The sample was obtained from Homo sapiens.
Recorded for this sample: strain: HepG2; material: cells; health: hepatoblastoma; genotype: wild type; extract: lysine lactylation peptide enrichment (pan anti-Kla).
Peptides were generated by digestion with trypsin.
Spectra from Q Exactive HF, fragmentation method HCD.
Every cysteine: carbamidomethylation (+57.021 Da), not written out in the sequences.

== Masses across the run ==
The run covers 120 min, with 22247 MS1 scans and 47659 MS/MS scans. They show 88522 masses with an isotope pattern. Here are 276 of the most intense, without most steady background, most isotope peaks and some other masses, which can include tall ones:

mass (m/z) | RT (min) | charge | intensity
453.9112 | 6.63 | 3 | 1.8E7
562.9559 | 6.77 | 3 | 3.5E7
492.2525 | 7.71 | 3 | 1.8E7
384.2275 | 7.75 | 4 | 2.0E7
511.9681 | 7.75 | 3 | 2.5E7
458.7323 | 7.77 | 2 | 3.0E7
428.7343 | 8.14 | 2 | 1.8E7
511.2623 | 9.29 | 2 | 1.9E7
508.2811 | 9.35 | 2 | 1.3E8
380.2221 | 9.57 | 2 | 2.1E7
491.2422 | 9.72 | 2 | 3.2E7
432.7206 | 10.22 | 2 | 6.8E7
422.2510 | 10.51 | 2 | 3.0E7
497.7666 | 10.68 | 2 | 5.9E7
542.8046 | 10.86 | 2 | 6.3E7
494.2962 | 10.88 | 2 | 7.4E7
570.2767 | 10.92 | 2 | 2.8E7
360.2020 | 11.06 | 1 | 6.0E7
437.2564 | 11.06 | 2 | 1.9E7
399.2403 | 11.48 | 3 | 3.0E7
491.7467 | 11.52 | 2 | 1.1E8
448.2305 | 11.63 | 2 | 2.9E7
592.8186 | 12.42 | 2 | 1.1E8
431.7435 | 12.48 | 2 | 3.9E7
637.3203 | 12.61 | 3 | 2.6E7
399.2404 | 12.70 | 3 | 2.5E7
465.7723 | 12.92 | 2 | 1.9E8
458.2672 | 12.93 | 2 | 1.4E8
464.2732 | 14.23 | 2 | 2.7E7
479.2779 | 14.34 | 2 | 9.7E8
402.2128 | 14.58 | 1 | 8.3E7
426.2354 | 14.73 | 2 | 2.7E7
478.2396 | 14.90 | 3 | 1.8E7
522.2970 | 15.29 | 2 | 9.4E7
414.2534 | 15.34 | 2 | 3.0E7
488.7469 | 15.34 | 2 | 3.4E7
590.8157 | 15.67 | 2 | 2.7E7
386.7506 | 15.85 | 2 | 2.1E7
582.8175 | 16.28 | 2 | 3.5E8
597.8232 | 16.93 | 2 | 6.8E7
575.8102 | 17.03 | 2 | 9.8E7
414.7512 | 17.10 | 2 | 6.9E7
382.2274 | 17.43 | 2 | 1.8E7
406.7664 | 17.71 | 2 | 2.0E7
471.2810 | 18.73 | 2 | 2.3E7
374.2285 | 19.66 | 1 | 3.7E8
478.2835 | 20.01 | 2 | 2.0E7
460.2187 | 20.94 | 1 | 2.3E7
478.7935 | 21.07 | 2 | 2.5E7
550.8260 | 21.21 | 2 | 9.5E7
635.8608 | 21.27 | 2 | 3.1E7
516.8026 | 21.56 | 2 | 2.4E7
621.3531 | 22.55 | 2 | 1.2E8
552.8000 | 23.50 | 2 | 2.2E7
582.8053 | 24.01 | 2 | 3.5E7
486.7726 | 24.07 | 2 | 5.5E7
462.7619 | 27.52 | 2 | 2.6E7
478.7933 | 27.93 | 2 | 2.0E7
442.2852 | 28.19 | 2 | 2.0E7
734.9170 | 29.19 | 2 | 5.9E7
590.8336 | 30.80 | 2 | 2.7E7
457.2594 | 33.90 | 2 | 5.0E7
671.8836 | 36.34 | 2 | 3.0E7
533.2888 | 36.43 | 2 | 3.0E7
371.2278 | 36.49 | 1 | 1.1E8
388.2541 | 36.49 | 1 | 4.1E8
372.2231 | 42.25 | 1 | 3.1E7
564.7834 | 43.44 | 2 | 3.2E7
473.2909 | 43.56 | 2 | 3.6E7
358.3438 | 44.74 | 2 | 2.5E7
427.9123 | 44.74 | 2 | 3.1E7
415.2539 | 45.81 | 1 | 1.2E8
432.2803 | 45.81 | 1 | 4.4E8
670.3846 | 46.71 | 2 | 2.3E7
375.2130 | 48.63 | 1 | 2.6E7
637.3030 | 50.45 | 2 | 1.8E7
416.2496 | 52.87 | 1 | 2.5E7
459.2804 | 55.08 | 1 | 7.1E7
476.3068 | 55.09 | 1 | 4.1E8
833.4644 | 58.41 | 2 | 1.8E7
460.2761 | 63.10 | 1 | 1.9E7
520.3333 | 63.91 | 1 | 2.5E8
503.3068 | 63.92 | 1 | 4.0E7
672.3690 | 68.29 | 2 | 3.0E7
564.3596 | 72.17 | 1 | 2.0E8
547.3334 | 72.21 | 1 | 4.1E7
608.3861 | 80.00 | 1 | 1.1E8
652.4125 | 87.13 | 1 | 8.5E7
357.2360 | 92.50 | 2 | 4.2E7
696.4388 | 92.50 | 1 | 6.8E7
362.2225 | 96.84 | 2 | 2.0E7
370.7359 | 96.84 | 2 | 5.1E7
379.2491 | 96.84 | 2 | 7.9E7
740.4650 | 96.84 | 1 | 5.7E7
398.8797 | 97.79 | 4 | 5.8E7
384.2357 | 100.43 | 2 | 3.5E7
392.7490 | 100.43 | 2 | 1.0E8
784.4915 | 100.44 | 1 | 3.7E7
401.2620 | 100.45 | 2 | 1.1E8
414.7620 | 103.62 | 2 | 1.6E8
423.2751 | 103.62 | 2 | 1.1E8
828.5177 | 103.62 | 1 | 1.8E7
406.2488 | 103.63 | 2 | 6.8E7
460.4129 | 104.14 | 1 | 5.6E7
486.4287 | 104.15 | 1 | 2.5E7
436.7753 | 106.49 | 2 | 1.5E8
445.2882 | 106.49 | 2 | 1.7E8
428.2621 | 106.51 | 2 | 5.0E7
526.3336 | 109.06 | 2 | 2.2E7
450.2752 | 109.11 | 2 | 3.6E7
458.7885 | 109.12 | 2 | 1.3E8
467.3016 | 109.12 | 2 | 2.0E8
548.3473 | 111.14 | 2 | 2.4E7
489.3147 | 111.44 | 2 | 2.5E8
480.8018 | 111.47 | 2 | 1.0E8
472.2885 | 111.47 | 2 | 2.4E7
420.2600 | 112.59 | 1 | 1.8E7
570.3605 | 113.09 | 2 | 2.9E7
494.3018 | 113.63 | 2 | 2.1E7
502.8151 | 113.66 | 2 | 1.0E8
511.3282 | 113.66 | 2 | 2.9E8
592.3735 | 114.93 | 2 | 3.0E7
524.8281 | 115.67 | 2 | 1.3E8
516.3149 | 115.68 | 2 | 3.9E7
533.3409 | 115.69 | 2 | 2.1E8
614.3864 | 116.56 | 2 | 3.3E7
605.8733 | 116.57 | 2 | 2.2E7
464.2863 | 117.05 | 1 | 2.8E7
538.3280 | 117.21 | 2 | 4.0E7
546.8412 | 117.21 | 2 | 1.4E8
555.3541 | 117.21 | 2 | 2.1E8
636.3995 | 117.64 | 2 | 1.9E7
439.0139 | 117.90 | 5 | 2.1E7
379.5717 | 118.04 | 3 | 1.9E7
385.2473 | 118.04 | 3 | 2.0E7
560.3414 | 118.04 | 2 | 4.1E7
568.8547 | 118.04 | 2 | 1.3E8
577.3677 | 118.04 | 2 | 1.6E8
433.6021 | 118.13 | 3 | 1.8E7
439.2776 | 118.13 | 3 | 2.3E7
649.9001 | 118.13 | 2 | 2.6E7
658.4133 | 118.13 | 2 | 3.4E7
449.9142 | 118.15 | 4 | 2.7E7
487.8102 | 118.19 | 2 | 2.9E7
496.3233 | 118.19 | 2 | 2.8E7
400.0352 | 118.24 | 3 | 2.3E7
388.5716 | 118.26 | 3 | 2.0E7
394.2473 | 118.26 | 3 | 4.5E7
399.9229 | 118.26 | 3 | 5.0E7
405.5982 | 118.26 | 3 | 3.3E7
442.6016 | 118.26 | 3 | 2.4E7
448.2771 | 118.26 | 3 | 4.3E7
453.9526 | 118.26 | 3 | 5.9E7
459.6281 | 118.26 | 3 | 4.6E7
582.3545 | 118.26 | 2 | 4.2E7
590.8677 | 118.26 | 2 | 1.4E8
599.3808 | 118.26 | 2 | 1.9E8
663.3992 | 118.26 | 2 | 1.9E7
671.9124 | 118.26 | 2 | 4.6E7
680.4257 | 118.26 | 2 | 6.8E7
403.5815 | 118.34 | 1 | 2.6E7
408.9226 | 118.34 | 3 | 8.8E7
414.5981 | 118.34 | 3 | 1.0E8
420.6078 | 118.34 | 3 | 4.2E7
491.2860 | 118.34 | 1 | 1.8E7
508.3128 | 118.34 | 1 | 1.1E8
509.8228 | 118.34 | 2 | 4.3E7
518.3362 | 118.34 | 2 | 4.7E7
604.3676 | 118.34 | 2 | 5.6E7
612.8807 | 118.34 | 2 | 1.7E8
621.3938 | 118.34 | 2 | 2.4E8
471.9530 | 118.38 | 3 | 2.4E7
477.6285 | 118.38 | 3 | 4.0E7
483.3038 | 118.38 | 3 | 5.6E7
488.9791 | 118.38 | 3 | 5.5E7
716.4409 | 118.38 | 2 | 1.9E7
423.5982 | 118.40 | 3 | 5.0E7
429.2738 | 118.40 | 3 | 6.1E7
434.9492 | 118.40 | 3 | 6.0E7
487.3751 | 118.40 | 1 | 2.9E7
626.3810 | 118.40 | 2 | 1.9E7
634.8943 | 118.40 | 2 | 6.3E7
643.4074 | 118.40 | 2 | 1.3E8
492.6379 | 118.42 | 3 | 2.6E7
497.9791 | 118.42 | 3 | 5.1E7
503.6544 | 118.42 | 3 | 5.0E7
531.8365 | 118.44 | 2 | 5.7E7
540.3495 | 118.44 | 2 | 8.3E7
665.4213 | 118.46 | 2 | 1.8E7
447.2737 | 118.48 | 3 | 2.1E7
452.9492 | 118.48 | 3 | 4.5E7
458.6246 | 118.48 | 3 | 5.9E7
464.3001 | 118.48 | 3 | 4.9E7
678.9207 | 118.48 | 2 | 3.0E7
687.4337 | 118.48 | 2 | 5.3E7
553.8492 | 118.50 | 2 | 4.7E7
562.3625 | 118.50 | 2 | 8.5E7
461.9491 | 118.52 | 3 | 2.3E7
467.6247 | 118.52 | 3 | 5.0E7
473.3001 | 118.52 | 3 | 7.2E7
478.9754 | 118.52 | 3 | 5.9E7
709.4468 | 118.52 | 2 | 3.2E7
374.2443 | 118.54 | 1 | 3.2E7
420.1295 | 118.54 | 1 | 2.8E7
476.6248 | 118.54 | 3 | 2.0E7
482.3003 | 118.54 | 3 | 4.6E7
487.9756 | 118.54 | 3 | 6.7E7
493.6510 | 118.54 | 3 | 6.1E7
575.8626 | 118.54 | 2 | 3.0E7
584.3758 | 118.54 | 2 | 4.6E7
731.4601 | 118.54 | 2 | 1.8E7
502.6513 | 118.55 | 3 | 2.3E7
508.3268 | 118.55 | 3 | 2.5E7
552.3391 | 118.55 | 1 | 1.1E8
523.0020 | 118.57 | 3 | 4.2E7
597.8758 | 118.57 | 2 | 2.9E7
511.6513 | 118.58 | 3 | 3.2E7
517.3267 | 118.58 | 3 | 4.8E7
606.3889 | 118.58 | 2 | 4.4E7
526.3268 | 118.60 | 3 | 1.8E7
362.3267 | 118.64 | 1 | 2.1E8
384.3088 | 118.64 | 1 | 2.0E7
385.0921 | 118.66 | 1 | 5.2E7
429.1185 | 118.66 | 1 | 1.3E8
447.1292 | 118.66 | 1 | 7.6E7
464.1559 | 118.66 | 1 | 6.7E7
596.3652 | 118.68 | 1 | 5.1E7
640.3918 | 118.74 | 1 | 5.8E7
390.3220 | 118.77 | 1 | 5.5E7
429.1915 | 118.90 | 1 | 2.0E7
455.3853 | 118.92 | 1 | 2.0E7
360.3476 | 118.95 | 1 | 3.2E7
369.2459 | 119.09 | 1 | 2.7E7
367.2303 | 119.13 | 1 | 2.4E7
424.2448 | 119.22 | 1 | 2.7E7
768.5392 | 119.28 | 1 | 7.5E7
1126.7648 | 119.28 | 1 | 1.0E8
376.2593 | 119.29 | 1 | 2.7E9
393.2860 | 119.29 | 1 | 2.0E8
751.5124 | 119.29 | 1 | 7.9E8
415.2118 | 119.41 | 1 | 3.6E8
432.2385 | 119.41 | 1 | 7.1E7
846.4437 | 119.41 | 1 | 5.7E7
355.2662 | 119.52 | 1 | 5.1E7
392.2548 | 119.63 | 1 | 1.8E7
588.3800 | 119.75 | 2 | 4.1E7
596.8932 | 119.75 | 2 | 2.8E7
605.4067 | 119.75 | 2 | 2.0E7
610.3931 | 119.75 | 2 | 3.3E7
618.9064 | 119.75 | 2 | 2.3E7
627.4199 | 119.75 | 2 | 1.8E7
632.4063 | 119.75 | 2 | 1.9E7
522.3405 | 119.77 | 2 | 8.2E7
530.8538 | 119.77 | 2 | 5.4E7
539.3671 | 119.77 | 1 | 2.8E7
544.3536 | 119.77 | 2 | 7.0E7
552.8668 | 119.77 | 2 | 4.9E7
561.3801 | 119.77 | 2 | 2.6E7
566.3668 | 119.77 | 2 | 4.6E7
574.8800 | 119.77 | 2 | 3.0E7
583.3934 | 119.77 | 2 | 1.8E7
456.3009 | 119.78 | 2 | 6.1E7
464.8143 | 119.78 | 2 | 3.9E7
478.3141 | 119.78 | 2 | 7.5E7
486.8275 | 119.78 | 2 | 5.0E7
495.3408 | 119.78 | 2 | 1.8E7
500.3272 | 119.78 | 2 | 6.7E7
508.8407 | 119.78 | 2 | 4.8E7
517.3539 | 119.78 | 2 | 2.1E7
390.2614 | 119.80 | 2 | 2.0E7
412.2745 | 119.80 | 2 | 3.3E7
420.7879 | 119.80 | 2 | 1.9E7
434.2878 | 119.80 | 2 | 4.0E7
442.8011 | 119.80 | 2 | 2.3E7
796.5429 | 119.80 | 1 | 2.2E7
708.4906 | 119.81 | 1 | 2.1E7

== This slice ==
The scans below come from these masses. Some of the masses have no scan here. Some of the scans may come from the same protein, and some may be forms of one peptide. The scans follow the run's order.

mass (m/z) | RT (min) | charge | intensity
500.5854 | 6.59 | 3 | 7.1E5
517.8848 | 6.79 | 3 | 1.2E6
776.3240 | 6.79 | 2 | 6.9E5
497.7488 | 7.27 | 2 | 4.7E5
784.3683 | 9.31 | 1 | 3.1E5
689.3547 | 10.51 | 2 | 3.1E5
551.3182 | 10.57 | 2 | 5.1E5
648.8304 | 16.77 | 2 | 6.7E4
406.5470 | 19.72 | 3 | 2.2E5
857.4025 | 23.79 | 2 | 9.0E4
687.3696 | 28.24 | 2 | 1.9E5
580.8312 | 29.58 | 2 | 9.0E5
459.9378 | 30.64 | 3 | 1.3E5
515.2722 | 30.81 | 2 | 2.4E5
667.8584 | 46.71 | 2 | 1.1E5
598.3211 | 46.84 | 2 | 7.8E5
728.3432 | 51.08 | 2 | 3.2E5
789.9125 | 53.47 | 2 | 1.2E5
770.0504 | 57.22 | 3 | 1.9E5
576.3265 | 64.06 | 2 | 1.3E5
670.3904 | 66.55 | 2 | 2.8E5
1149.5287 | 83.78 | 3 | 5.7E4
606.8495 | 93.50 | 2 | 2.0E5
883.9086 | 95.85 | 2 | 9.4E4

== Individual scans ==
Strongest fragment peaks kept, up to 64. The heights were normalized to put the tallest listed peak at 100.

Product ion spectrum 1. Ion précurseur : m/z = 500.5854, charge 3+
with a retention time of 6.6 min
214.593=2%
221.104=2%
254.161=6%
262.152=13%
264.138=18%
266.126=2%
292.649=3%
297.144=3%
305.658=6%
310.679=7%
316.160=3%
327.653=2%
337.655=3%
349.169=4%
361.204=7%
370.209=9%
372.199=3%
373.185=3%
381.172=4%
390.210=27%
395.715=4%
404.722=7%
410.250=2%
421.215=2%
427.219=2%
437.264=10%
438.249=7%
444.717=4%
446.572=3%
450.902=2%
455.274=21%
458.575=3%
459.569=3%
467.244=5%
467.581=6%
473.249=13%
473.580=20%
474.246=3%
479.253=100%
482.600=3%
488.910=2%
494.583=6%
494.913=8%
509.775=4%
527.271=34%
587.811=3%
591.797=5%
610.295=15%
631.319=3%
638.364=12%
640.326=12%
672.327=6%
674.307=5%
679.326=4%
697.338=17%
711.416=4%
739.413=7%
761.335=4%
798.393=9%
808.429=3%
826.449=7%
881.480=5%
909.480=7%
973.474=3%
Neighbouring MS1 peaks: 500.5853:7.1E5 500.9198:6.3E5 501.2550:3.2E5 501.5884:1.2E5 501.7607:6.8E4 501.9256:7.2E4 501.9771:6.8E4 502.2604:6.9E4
Marked peaks: 262.15 is y2 +SR, 390.21 is y3 +Q, 527.27 is y4 +H, 264.14 is y4^2+, 674.31 is y5 +M[Oxidation], 337.66 is y5^2+, 761.34 is y6 +S, 381.17 is y6^2+, 672.33 is y11^2+, 254.16 is b2 +RP, 438.25 is b4 +PS, 638.36 is b5 +K[Lactyl], 739.41 is b6 +T, 370.21 is b6^2+, 826.45 is b7 +S, 973.47 is b8 +M[Oxidation], 372.20 is y3-18, 373.19 is y3-17, 305.66 is y5-64^2+, 697.34 is y6-64, 798.39 is y7-64, 640.33 is y11-64^2+, 421.22 is b4-17, 310.68 is b5-18^2+, 361.20 is b6-18^2+, 808.43 is b7-18, 404.72 is b7-18^2+, 909.48 is b8-64, 410.25 is a4, 711.42 is a6, 479.25 is precursor-64^3+, 494.58 is precursor-18^3+, 494.91 is precursor-17^3+
Candidate: RPPSK[Lactyl]TSM[Oxidation]HQSR (probable)
Source protein: Histone-lysine N-methyltransferase SETDB1 (SETDB1, Q15047)

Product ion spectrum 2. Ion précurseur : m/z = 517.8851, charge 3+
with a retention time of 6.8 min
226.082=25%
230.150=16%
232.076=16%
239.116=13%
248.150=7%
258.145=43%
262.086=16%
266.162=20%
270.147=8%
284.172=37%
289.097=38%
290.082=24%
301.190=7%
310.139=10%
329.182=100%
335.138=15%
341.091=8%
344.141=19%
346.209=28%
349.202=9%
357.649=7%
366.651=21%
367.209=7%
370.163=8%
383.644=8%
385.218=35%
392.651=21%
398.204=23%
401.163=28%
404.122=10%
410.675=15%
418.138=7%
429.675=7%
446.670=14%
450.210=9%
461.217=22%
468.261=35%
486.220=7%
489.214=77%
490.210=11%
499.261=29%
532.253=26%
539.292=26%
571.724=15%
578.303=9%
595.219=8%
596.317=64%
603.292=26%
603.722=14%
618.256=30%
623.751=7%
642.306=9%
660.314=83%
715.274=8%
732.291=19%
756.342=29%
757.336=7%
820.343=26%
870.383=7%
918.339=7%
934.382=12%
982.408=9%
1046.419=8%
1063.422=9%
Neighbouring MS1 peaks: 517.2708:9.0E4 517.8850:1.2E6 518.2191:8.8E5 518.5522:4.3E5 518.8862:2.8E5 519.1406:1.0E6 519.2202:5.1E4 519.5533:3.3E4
Marked peaks: 284.17 is y2 +HK, 385.22 is y3 +T, 532.25 is y4 +M[Oxidation], 603.29 is y5 +A, 660.31 is y6 +G, 820.34 is y7 +C, 410.68 is y7^2+, 934.38 is y8 +N, 1063.42 is y9 +E, 258.15 is b2 +K[Lactyl]G, 329.18 is b3 +A, 489.21 is b4 +C, 618.26 is b5 +E, 732.29 is b6 +N, 366.65 is b6^2+, 446.67 is b7^2+ +C, 266.16 is y2-18, 367.21 is y3-18, 539.29 is y5-64, 596.32 is y6-64, 642.31 is y6-18, 756.34 is y7-64, 870.38 is y8-64, 603.72 is y10-17^2+, 715.27 is b6-17, 357.65 is b6-18^2+, 230.15 is a2, 301.19 is a3, 461.22 is a4, 232.08 is int. AC, 239.12 is int. TH, 262.09 is int. CE-28, 289.10 is int. GAC, 290.08 is int. CE, 404.12 is int. CEN, 418.14 is int. GACE
Candidate: K[Lactyl]GACENCGAM[Oxidation]THK (probable)
Source protein: Pre-mRNA-splicing factor SLU7 (SLU7, O95391)

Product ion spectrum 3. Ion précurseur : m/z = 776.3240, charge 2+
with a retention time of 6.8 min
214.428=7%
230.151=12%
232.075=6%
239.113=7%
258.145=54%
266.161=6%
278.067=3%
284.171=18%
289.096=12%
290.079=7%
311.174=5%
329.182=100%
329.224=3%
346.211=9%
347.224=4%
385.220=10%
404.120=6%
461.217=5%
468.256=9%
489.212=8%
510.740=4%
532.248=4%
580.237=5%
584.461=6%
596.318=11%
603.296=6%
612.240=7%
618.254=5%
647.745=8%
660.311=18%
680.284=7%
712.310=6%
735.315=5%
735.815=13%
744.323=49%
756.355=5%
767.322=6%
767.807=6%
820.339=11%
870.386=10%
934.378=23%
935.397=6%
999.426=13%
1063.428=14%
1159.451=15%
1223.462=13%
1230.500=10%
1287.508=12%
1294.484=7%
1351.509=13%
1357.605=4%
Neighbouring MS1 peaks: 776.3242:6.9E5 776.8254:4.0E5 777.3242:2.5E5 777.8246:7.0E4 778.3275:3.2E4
Same neutral mass as scan 2, in a different charge state and at about the same time. Shared peaks include that scan's y2, y3, y4, y5, y6, y7, y8 and y9.
Marked peaks: 284.17 is y2 +HK, 385.22 is y3 +T, 532.25 is y4 +M[Oxidation], 603.30 is y5 +A, 660.31 is y6 +G, 820.34 is y7 +C, 934.38 is y8 +N, 1063.43 is y9 +E, 1223.46 is y10 +C, 612.24 is y10^2+, 1294.48 is y11 +A, 647.75 is y11^2+, 1351.51 is y12 +G, 258.15 is b2 +K[Lactyl]G, 329.18 is b3 +A, 489.21 is b4 +C, 618.25 is b5 +E, 266.16 is y2-18, 468.26 is y4-64, 596.32 is y6-64, 870.39 is y8-64, 999.43 is y9-64, 580.24 is y10-64^2+, 1230.50 is y11-64, 311.17 is b3-18, 230.15 is a2, 461.22 is a4, 744.32 is precursor-64^2+, 767.32 is precursor-18^2+, 767.81 is precursor-17^2+, 232.08 is int. AC, 239.11 is int. TH, 289.10 is int. GAC, 290.08 is int. CE, 404.12 is int. CEN
Candidate: K[Lactyl]GACENCGAM[Oxidation]THK (probable)
Source protein: Pre-mRNA-splicing factor SLU7 (SLU7, O95391)

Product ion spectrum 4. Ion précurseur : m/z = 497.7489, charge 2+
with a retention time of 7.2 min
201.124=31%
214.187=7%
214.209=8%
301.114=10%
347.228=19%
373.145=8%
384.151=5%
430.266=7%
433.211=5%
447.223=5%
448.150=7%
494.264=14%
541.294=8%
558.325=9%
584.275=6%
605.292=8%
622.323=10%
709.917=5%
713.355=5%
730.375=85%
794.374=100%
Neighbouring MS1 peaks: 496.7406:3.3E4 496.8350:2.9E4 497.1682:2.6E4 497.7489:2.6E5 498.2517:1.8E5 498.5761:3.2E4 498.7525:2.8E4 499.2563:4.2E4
Marked peaks: 347.23 is y2 +K[Lactyl]K, 494.26 is y3 +M[Oxidation], 622.32 is y4 +Q, 794.37 is y6 +GD, 447.22 is y7^2+ +V, 201.12 is b2 +TV, 430.27 is y3-64, 558.33 is y4-64, 605.29 is y4-17, 730.38 is y6-64, 301.11 is int. GDQ, 448.15 is int. GDQM[Oxidation]
Candidate: TVGDQM[Oxidation]K[Lactyl]K (likely)
Source protein: Pre-mRNA-processing factor 6 (PRPF6, O94906), if the peptide is right

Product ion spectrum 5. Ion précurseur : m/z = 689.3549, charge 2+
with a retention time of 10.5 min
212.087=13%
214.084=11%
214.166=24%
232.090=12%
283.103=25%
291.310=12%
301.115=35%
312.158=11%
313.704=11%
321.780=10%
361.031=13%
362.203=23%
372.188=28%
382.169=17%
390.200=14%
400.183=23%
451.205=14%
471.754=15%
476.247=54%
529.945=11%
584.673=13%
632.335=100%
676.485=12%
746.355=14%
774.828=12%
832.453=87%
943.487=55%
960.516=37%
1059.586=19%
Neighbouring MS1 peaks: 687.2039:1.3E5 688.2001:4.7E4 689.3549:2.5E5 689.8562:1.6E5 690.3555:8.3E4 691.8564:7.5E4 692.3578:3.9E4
Marked peaks: 362.20 is y3 +SQK, 476.25 is y4 +N, 632.34 is y6 +GV, 832.45 is y7 +K[Lactyl], 960.52 is y8 +Q, 1059.59 is y9 +V, 232.09 is b3 +SGS, 746.36 is b7, 943.49 is y8-17, 471.75 is y8-18^2+, 214.08 is b3-18, 301.12 is b4-18, 400.18 is b5-18
Candidate: SGSSVQK[Lactyl]GVNSQK (probable)
Source protein: SWI/SNF-related matrix-associated actin-dependent regulator of chromatin subfamily A-like protein 1 (SMARCAL1, Q9NZC9)

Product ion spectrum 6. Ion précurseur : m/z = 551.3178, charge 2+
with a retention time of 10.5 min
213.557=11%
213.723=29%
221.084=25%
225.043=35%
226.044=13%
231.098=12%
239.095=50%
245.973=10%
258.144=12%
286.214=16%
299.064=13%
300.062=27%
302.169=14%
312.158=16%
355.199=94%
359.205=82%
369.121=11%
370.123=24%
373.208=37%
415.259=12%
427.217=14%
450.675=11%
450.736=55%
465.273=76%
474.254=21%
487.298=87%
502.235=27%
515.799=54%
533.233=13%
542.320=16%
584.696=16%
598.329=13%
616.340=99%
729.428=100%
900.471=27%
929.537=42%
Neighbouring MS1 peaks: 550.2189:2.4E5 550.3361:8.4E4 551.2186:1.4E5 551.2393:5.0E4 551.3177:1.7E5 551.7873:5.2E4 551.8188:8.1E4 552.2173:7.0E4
Marked peaks: 359.21 is y3 +PSR, 487.30 is y4 +K, 616.34 is y5 +E, 729.43 is y6 +L, 929.54 is y7 +K[Lactyl], 465.27 is y7^2+, 515.80 is y8^2+ +T, 373.21 is b3 +ATK[Lactyl], 598.33 is y5-18, 355.20 is b3-18, 258.14 is int. EK, 302.17 is int. TK[Lactyl]
Candidate: ATK[Lactyl]LEKPSR (likely)
Source protein: Nitric oxide synthase-interacting protein (NOSIP, Q9Y314), if the peptide is right

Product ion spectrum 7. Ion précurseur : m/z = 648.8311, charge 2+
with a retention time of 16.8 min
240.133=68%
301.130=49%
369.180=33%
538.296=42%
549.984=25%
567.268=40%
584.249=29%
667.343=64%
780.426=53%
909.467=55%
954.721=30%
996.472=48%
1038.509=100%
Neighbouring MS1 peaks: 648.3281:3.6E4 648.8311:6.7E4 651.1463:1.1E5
Marked peaks: 538.30 is y3 +K[Lactyl]YR, 667.34 is y4 +E, 780.43 is y5 +I, 909.47 is y6 +E, 1038.51 is y7 +E, 240.13 is b2-18, 369.18 is b3-18
Candidate: EKEEIEK[Lactyl]YR at M+1 (probable)
Source protein: Pre-mRNA-processing factor 6 (PRPF6, O94906)

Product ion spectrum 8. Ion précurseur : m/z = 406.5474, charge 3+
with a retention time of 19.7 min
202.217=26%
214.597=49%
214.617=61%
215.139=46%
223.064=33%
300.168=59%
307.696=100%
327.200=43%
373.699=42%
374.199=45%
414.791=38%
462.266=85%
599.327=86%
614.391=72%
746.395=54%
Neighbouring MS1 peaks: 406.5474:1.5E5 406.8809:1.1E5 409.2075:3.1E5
Marked peaks: 462.27 is y3 +SK[Lactyl]R, 599.33 is y4 +H, 300.17 is y4^2+, 746.40 is y5 +F, 373.70 is y5^2+
Candidate: TQEIFHSK[Lactyl]R (possible)
Source protein: Retinoic acid-induced protein 1 (RAI1, Q7Z5J4), if the peptide is right

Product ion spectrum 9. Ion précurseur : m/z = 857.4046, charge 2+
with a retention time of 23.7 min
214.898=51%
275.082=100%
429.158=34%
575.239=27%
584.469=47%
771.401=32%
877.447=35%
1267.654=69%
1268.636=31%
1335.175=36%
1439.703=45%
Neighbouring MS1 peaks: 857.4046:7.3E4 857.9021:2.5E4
Marked peaks: 877.45 is y6, 1267.65 is y10, 1439.70 is y12 +TA, 275.08 is b2 +NC, 429.16 is b4-18
Candidate: NCTAGAVYTYHEK[Lactyl]K (unlikely)
Source protein: Nitric oxide synthase-interacting protein (NOSIP, Q9Y314), if the peptide is right

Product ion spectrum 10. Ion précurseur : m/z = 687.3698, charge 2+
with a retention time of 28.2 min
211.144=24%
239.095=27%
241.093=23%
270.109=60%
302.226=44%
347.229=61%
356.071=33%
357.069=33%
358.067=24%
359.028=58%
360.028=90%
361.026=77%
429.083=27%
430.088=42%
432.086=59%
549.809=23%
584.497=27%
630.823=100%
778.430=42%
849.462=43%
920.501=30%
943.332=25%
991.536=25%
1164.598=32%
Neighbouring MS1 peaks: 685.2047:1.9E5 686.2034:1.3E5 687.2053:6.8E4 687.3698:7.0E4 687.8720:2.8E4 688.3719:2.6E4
Marked peaks: 347.23 is y2 +K[Lactyl]K, 778.43 is y7, 849.46 is y8 +A, 920.50 is y9 +A, 991.54 is y10 +A, 630.82 is y13^2+ +PGD, 211.14 is b2 +LP, 270.11 is int. PGD
Candidate: LPGDAAASSSAVK[Lactyl]K (likely); else LPGDAAASSSAVKK[Lactyl] (unlikely)
Source protein: RNA polymerase I-specific transcription initiation factor RRN3 (RRN3, Q9NYV6)

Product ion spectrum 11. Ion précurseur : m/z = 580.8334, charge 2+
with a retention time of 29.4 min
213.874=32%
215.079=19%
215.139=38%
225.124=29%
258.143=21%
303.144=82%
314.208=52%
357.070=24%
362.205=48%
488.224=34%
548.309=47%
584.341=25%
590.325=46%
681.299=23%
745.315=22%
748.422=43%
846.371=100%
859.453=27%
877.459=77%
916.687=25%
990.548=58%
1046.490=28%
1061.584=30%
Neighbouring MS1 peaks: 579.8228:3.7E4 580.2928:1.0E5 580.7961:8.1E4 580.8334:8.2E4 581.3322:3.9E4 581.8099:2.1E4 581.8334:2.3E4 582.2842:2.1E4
Marked peaks: 362.21 is y3 +SQK, 548.31 is y5 +SV, 748.42 is y6 +K[Lactyl], 877.46 is y7 +E, 990.55 is y8 +L, 1061.58 is y9 +A, 258.14 is y2-17, 859.45 is y7-18
Candidate: VALEK[Lactyl]SVSQK (probable)
Source protein: SNW domain-containing protein 1 (SNW1, Q13573)

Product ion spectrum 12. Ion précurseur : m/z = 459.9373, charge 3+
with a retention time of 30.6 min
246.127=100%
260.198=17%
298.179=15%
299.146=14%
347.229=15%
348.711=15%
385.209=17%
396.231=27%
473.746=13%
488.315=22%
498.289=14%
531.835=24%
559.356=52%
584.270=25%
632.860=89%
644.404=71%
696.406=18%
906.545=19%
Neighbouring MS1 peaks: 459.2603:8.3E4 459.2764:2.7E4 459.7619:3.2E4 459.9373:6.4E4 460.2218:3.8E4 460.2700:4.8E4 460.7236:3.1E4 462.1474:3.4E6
Marked peaks: 488.32 is y3 +LK[Lactyl]R, 559.36 is y4 +A, 696.41 is y5 +H, 348.71 is y5^2+, 906.55 is y7 +PL, 531.84 is y8^2+ +R, 632.86 is y10^2+ +SD
Candidate: LSDRPLHALK[Lactyl]R (probable)
Source protein: Retinoic acid-induced protein 1 (RAI1, Q7Z5J4)

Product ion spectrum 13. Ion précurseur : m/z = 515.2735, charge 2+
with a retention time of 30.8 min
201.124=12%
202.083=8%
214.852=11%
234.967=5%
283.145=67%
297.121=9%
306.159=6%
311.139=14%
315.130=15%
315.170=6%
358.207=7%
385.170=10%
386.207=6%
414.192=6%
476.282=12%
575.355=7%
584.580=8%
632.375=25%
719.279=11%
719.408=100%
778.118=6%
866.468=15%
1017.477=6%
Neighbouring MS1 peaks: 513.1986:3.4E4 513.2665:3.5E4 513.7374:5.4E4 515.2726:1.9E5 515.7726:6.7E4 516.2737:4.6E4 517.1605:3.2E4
Marked peaks: 476.28 is y3 +TK[Lactyl]R, 575.36 is y4 +V, 632.38 is y5 +G, 719.41 is y6 +S, 866.47 is y7 +F, 311.14 is b2 +YF, 358.21 is y2-17, 283.15 is a2, 201.12 is int. VT
Candidate: YFSGVTK[Lactyl]R (probable)
Source protein: tRNA (guanine(10)-N(2))-methyltransferase TRMT11 (TRMT11, Q7Z4G4)

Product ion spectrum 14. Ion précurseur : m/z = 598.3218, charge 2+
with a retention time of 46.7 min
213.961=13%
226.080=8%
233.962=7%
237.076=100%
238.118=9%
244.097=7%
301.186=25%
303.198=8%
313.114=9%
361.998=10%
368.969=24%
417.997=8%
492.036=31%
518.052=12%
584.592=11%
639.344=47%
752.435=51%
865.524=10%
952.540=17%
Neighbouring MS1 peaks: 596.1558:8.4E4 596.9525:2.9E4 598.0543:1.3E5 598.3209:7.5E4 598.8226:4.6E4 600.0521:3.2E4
Marked peaks: 639.34 is y4, 752.44 is y5 +I, 865.52 is y6 +I, 952.54 is y7 +S, 244.10 is b2 +EN, 226.08 is b2-18, 313.11 is b3-18
Candidate: ENSIITK[Lactyl]YR (probable)
Source protein: Pre-mRNA-splicing factor SLU7 (SLU7, O95391)

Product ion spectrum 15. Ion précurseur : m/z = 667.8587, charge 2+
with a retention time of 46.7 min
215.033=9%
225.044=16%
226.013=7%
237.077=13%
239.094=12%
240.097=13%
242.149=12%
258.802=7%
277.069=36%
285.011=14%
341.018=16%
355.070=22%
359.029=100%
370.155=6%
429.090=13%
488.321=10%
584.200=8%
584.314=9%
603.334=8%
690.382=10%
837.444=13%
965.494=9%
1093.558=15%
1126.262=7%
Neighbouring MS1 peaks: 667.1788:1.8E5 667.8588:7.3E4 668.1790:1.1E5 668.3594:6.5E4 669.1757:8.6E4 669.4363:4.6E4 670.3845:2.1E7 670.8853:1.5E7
Marked peaks: 488.32 is y3 +LK[Lactyl]R, 603.33 is y4 +D, 690.38 is y5 +S, 837.44 is y6 +F, 965.49 is y7 +Q, 1093.56 is y8 +Q, 242.15 is b2 +IQ
Candidate: IQQQFSDLK[Lactyl]R (probable)
Source protein: Pre-mRNA-processing factor 6 (PRPF6, O94906)

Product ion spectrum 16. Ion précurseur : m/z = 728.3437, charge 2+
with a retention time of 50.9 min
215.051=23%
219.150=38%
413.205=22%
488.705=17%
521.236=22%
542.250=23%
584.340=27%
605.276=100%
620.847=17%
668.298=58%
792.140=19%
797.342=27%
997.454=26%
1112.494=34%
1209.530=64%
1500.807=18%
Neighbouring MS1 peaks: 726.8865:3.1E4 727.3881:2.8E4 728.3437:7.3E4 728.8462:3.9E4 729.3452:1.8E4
Marked peaks: 521.24 is y5, 668.30 is y6 +F, 797.34 is y7 +E, 997.45 is y8 +K[Lactyl], 1112.49 is y9 +D, 1209.53 is y10 +P, 605.28 is y10^2+, 219.15 is a2, 413.21 is int. PDK[Lactyl]
Candidate: FVPDK[Lactyl]EFSGSDR (probable)
Source protein: SNW domain-containing protein 1 (SNW1, Q13573)

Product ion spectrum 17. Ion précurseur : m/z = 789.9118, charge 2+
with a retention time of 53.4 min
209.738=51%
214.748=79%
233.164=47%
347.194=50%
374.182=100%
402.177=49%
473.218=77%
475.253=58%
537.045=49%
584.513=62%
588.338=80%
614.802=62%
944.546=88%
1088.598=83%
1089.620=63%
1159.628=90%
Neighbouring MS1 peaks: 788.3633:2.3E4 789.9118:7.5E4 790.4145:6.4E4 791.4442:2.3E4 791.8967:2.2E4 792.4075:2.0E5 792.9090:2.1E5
Marked peaks: 347.19 is y3 +AEK, 475.25 is y4 +Q, 588.34 is y5 +L, 944.55 is y8 +GVK[Lactyl], 1088.60 is y10 +GS, 1159.63 is y11 +A, 402.18 is b5-18, 473.22 is b6-18
Candidate: GGTGFAGSGVK[Lactyl]LQAEK (possible)
Source protein: Nitric oxide synthase-interacting protein (NOSIP, Q9Y314), if the peptide is right

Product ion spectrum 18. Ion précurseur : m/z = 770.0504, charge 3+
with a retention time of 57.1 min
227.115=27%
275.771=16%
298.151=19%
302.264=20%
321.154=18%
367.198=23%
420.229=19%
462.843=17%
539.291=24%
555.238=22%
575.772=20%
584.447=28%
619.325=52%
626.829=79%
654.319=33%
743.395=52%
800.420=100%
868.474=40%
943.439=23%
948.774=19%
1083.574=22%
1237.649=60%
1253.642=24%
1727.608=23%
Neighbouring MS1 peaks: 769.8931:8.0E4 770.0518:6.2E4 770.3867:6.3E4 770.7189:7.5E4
Marked peaks: 743.40 is y6, 800.42 is y7 +G, 1083.57 is y10 +PSV, 1237.65 is y12 +PG, 619.33 is y12^2+, 943.44 is b10
Candidate: ALSGTSPDDVQPGPSVGPPSK[Lactyl]DK (unlikely)
Source protein: Nitric oxide synthase-interacting protein (NOSIP, Q9Y314), if the peptide is right

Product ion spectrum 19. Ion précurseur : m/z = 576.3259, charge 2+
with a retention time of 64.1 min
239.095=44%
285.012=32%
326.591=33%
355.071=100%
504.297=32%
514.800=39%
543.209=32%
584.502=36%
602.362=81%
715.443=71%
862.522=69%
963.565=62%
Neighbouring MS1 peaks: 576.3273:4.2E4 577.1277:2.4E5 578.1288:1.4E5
Marked peaks: 602.36 is y4, 715.44 is y5 +L, 862.52 is y6 +F, 963.57 is y7 +T
Candidate: STTFLK[Lactyl]NIR (probable)
Source protein: Histone-lysine N-methyltransferase 2B (KMT2B, Q9UMN6)

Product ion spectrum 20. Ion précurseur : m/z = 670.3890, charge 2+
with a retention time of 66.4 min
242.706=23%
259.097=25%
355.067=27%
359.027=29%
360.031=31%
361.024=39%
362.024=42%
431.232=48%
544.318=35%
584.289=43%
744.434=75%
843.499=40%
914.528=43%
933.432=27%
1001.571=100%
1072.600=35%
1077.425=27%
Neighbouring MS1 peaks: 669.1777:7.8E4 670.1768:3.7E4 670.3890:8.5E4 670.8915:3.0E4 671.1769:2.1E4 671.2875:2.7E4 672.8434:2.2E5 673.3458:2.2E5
Marked peaks: 431.23 is y4, 544.32 is y5 +L, 744.43 is y6 +K[Lactyl], 843.50 is y7 +V, 914.53 is y8 +A, 1001.57 is y9 +S, 1072.60 is y10 +A
Candidate: LGPASAVK[Lactyl]LAANR (probable)
Source protein: Lysine-specific demethylase 2B (KDM2B, Q8NHM5)

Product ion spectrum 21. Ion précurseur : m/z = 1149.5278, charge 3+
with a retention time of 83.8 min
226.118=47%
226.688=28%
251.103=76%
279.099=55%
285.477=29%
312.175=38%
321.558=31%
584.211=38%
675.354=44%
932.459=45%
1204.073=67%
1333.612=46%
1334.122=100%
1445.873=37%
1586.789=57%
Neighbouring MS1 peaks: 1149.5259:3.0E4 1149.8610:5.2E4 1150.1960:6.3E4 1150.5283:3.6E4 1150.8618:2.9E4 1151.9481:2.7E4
Marked peaks: 312.18 is y2 +HR, 675.35 is y4 +K[Lactyl]Y, 932.46 is y7 +AAD, 1586.79 is y15, 1333.61 is y26^2+, 279.10 is b2 +DY, 251.10 is a2, 226.12 is int. PQ, 1334.12 is y26^2+ 13C
Candidate: DYYNPQPYPSYEGGAGTPSGTAAAVAADK[Lactyl]YHR (possible)
Source protein: Retinoic acid-induced protein 1 (RAI1, Q7Z5J4), if the peptide is right

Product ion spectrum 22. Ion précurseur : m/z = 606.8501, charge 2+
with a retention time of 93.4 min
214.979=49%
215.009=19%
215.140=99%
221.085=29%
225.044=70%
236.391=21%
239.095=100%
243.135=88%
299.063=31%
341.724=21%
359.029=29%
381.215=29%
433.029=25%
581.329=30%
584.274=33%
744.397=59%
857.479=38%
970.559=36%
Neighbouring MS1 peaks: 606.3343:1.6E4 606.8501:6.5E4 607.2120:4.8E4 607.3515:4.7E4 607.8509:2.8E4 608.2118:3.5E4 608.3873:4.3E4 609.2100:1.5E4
Marked peaks: 381.22 is y3 +SFK, 581.33 is y4 +K[Lactyl], 744.40 is y5 +Y, 857.48 is y6 +L, 970.56 is y7 +L, 243.14 is b2 +LE, 215.14 is a2
Candidate: LELLYK[Lactyl]SFK (probable)
Source protein: Pre-mRNA-splicing factor SLU7 (SLU7, O95391)

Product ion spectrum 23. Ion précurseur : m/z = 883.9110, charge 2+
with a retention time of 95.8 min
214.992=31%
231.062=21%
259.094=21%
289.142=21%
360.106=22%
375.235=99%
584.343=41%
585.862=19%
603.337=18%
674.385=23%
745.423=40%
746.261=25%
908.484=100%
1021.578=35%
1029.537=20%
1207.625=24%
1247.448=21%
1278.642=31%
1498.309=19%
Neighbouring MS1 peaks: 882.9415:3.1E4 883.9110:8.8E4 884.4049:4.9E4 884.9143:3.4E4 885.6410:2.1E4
Marked peaks: 375.24 is y2 +K[Lactyl]R, 603.34 is y4 +LD, 674.39 is y5 +A, 745.42 is y6 +A, 908.48 is y7 +Y, 1021.58 is y8 +I, 1207.63 is y10 +DA, 231.06 is b2 +DD, 360.11 is b3 +E, 746.26 is b7, 259.09 is int. EE
Candidate: DDEEADAIYAALDK[Lactyl]R (probable)
Source protein: Pre-mRNA-processing factor 6 (PRPF6, O94906)

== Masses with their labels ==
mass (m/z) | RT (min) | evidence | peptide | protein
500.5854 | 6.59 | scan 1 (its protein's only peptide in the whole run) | RPPSK[Lactyl]TSM[Oxidation]HQSR | SETDB1 (rests on one peptide)
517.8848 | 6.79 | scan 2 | K[Lactyl]GACENCGAM[Oxidation]THK | SLU7
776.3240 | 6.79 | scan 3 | K[Lactyl]GACENCGAM[Oxidation]THK | SLU7
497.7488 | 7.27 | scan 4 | TVGDQM[Oxidation]K[Lactyl]K (uncertain) | PRPF6, if the peptide is right
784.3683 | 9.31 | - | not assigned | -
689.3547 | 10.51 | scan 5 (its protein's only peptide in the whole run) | SGSSVQK[Lactyl]GVNSQK | SMARCAL1 (rests on one peptide)
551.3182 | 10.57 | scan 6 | ATK[Lactyl]LEKPSR (uncertain) | NOSIP, if the peptide is right
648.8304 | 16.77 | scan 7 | EKEEIEK[Lactyl]YR at M+1 | PRPF6
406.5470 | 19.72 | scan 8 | TQEIFHSK[Lactyl]R (only a guess) | RAI1, if the peptide is right
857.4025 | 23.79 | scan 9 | NCTAGAVYTYHEK[Lactyl]K (only a guess) | NOSIP, if the peptide is right
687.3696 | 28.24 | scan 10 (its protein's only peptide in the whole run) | LPGDAAASSSAVK[Lactyl]K (site uncertain) | RRN3 (rests on one peptide)
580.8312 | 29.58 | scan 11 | VALEK[Lactyl]SVSQK | SNW1
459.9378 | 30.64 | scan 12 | LSDRPLHALK[Lactyl]R | RAI1
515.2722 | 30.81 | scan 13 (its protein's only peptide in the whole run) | YFSGVTK[Lactyl]R | TRMT11 (rests on one peptide)
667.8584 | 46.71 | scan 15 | IQQQFSDLK[Lactyl]R | PRPF6
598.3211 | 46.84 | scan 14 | ENSIITK[Lactyl]YR | SLU7
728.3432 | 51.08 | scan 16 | FVPDK[Lactyl]EFSGSDR | SNW1
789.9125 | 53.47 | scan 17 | GGTGFAGSGVK[Lactyl]LQAEK (only a guess) | NOSIP, if the peptide is right
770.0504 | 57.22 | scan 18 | ALSGTSPDDVQPGPSVGPPSK[Lactyl]DK (only a guess) | NOSIP, if the peptide is right
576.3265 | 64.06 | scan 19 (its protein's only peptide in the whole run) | STTFLK[Lactyl]NIR | KMT2B (rests on one peptide)
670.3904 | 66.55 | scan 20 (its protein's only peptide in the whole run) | LGPASAVK[Lactyl]LAANR | KDM2B (rests on one peptide)
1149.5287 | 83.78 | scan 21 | DYYNPQPYPSYEGGAGTPSGTAAAVAADK[Lactyl]YHR (only a guess) | RAI1, if the peptide is right
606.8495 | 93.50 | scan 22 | LELLYK[Lactyl]SFK | SLU7
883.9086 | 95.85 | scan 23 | DDEEADAIYAALDK[Lactyl]R | PRPF6

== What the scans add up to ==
- Scans 2, 3, 14 and 22: 3 peptides of Pre-mRNA-splicing factor SLU7 (SLU7, O95391). These scans cover residues 108-129 and 350-358 of its 586 residues.
- Scans 7, 15 and 23: 3 peptides of Pre-mRNA-processing factor 6 (PRPF6, O94906). These scans cover residues 97-111, 124-132 and 138-147 of its 941 residues. Scan 4 may belong here too.
- Scans 11 and 16: 2 peptides of SNW domain-containing protein 1 (SNW1, Q13573). These scans cover residues 149-158 and 472-483 of its 536 residues.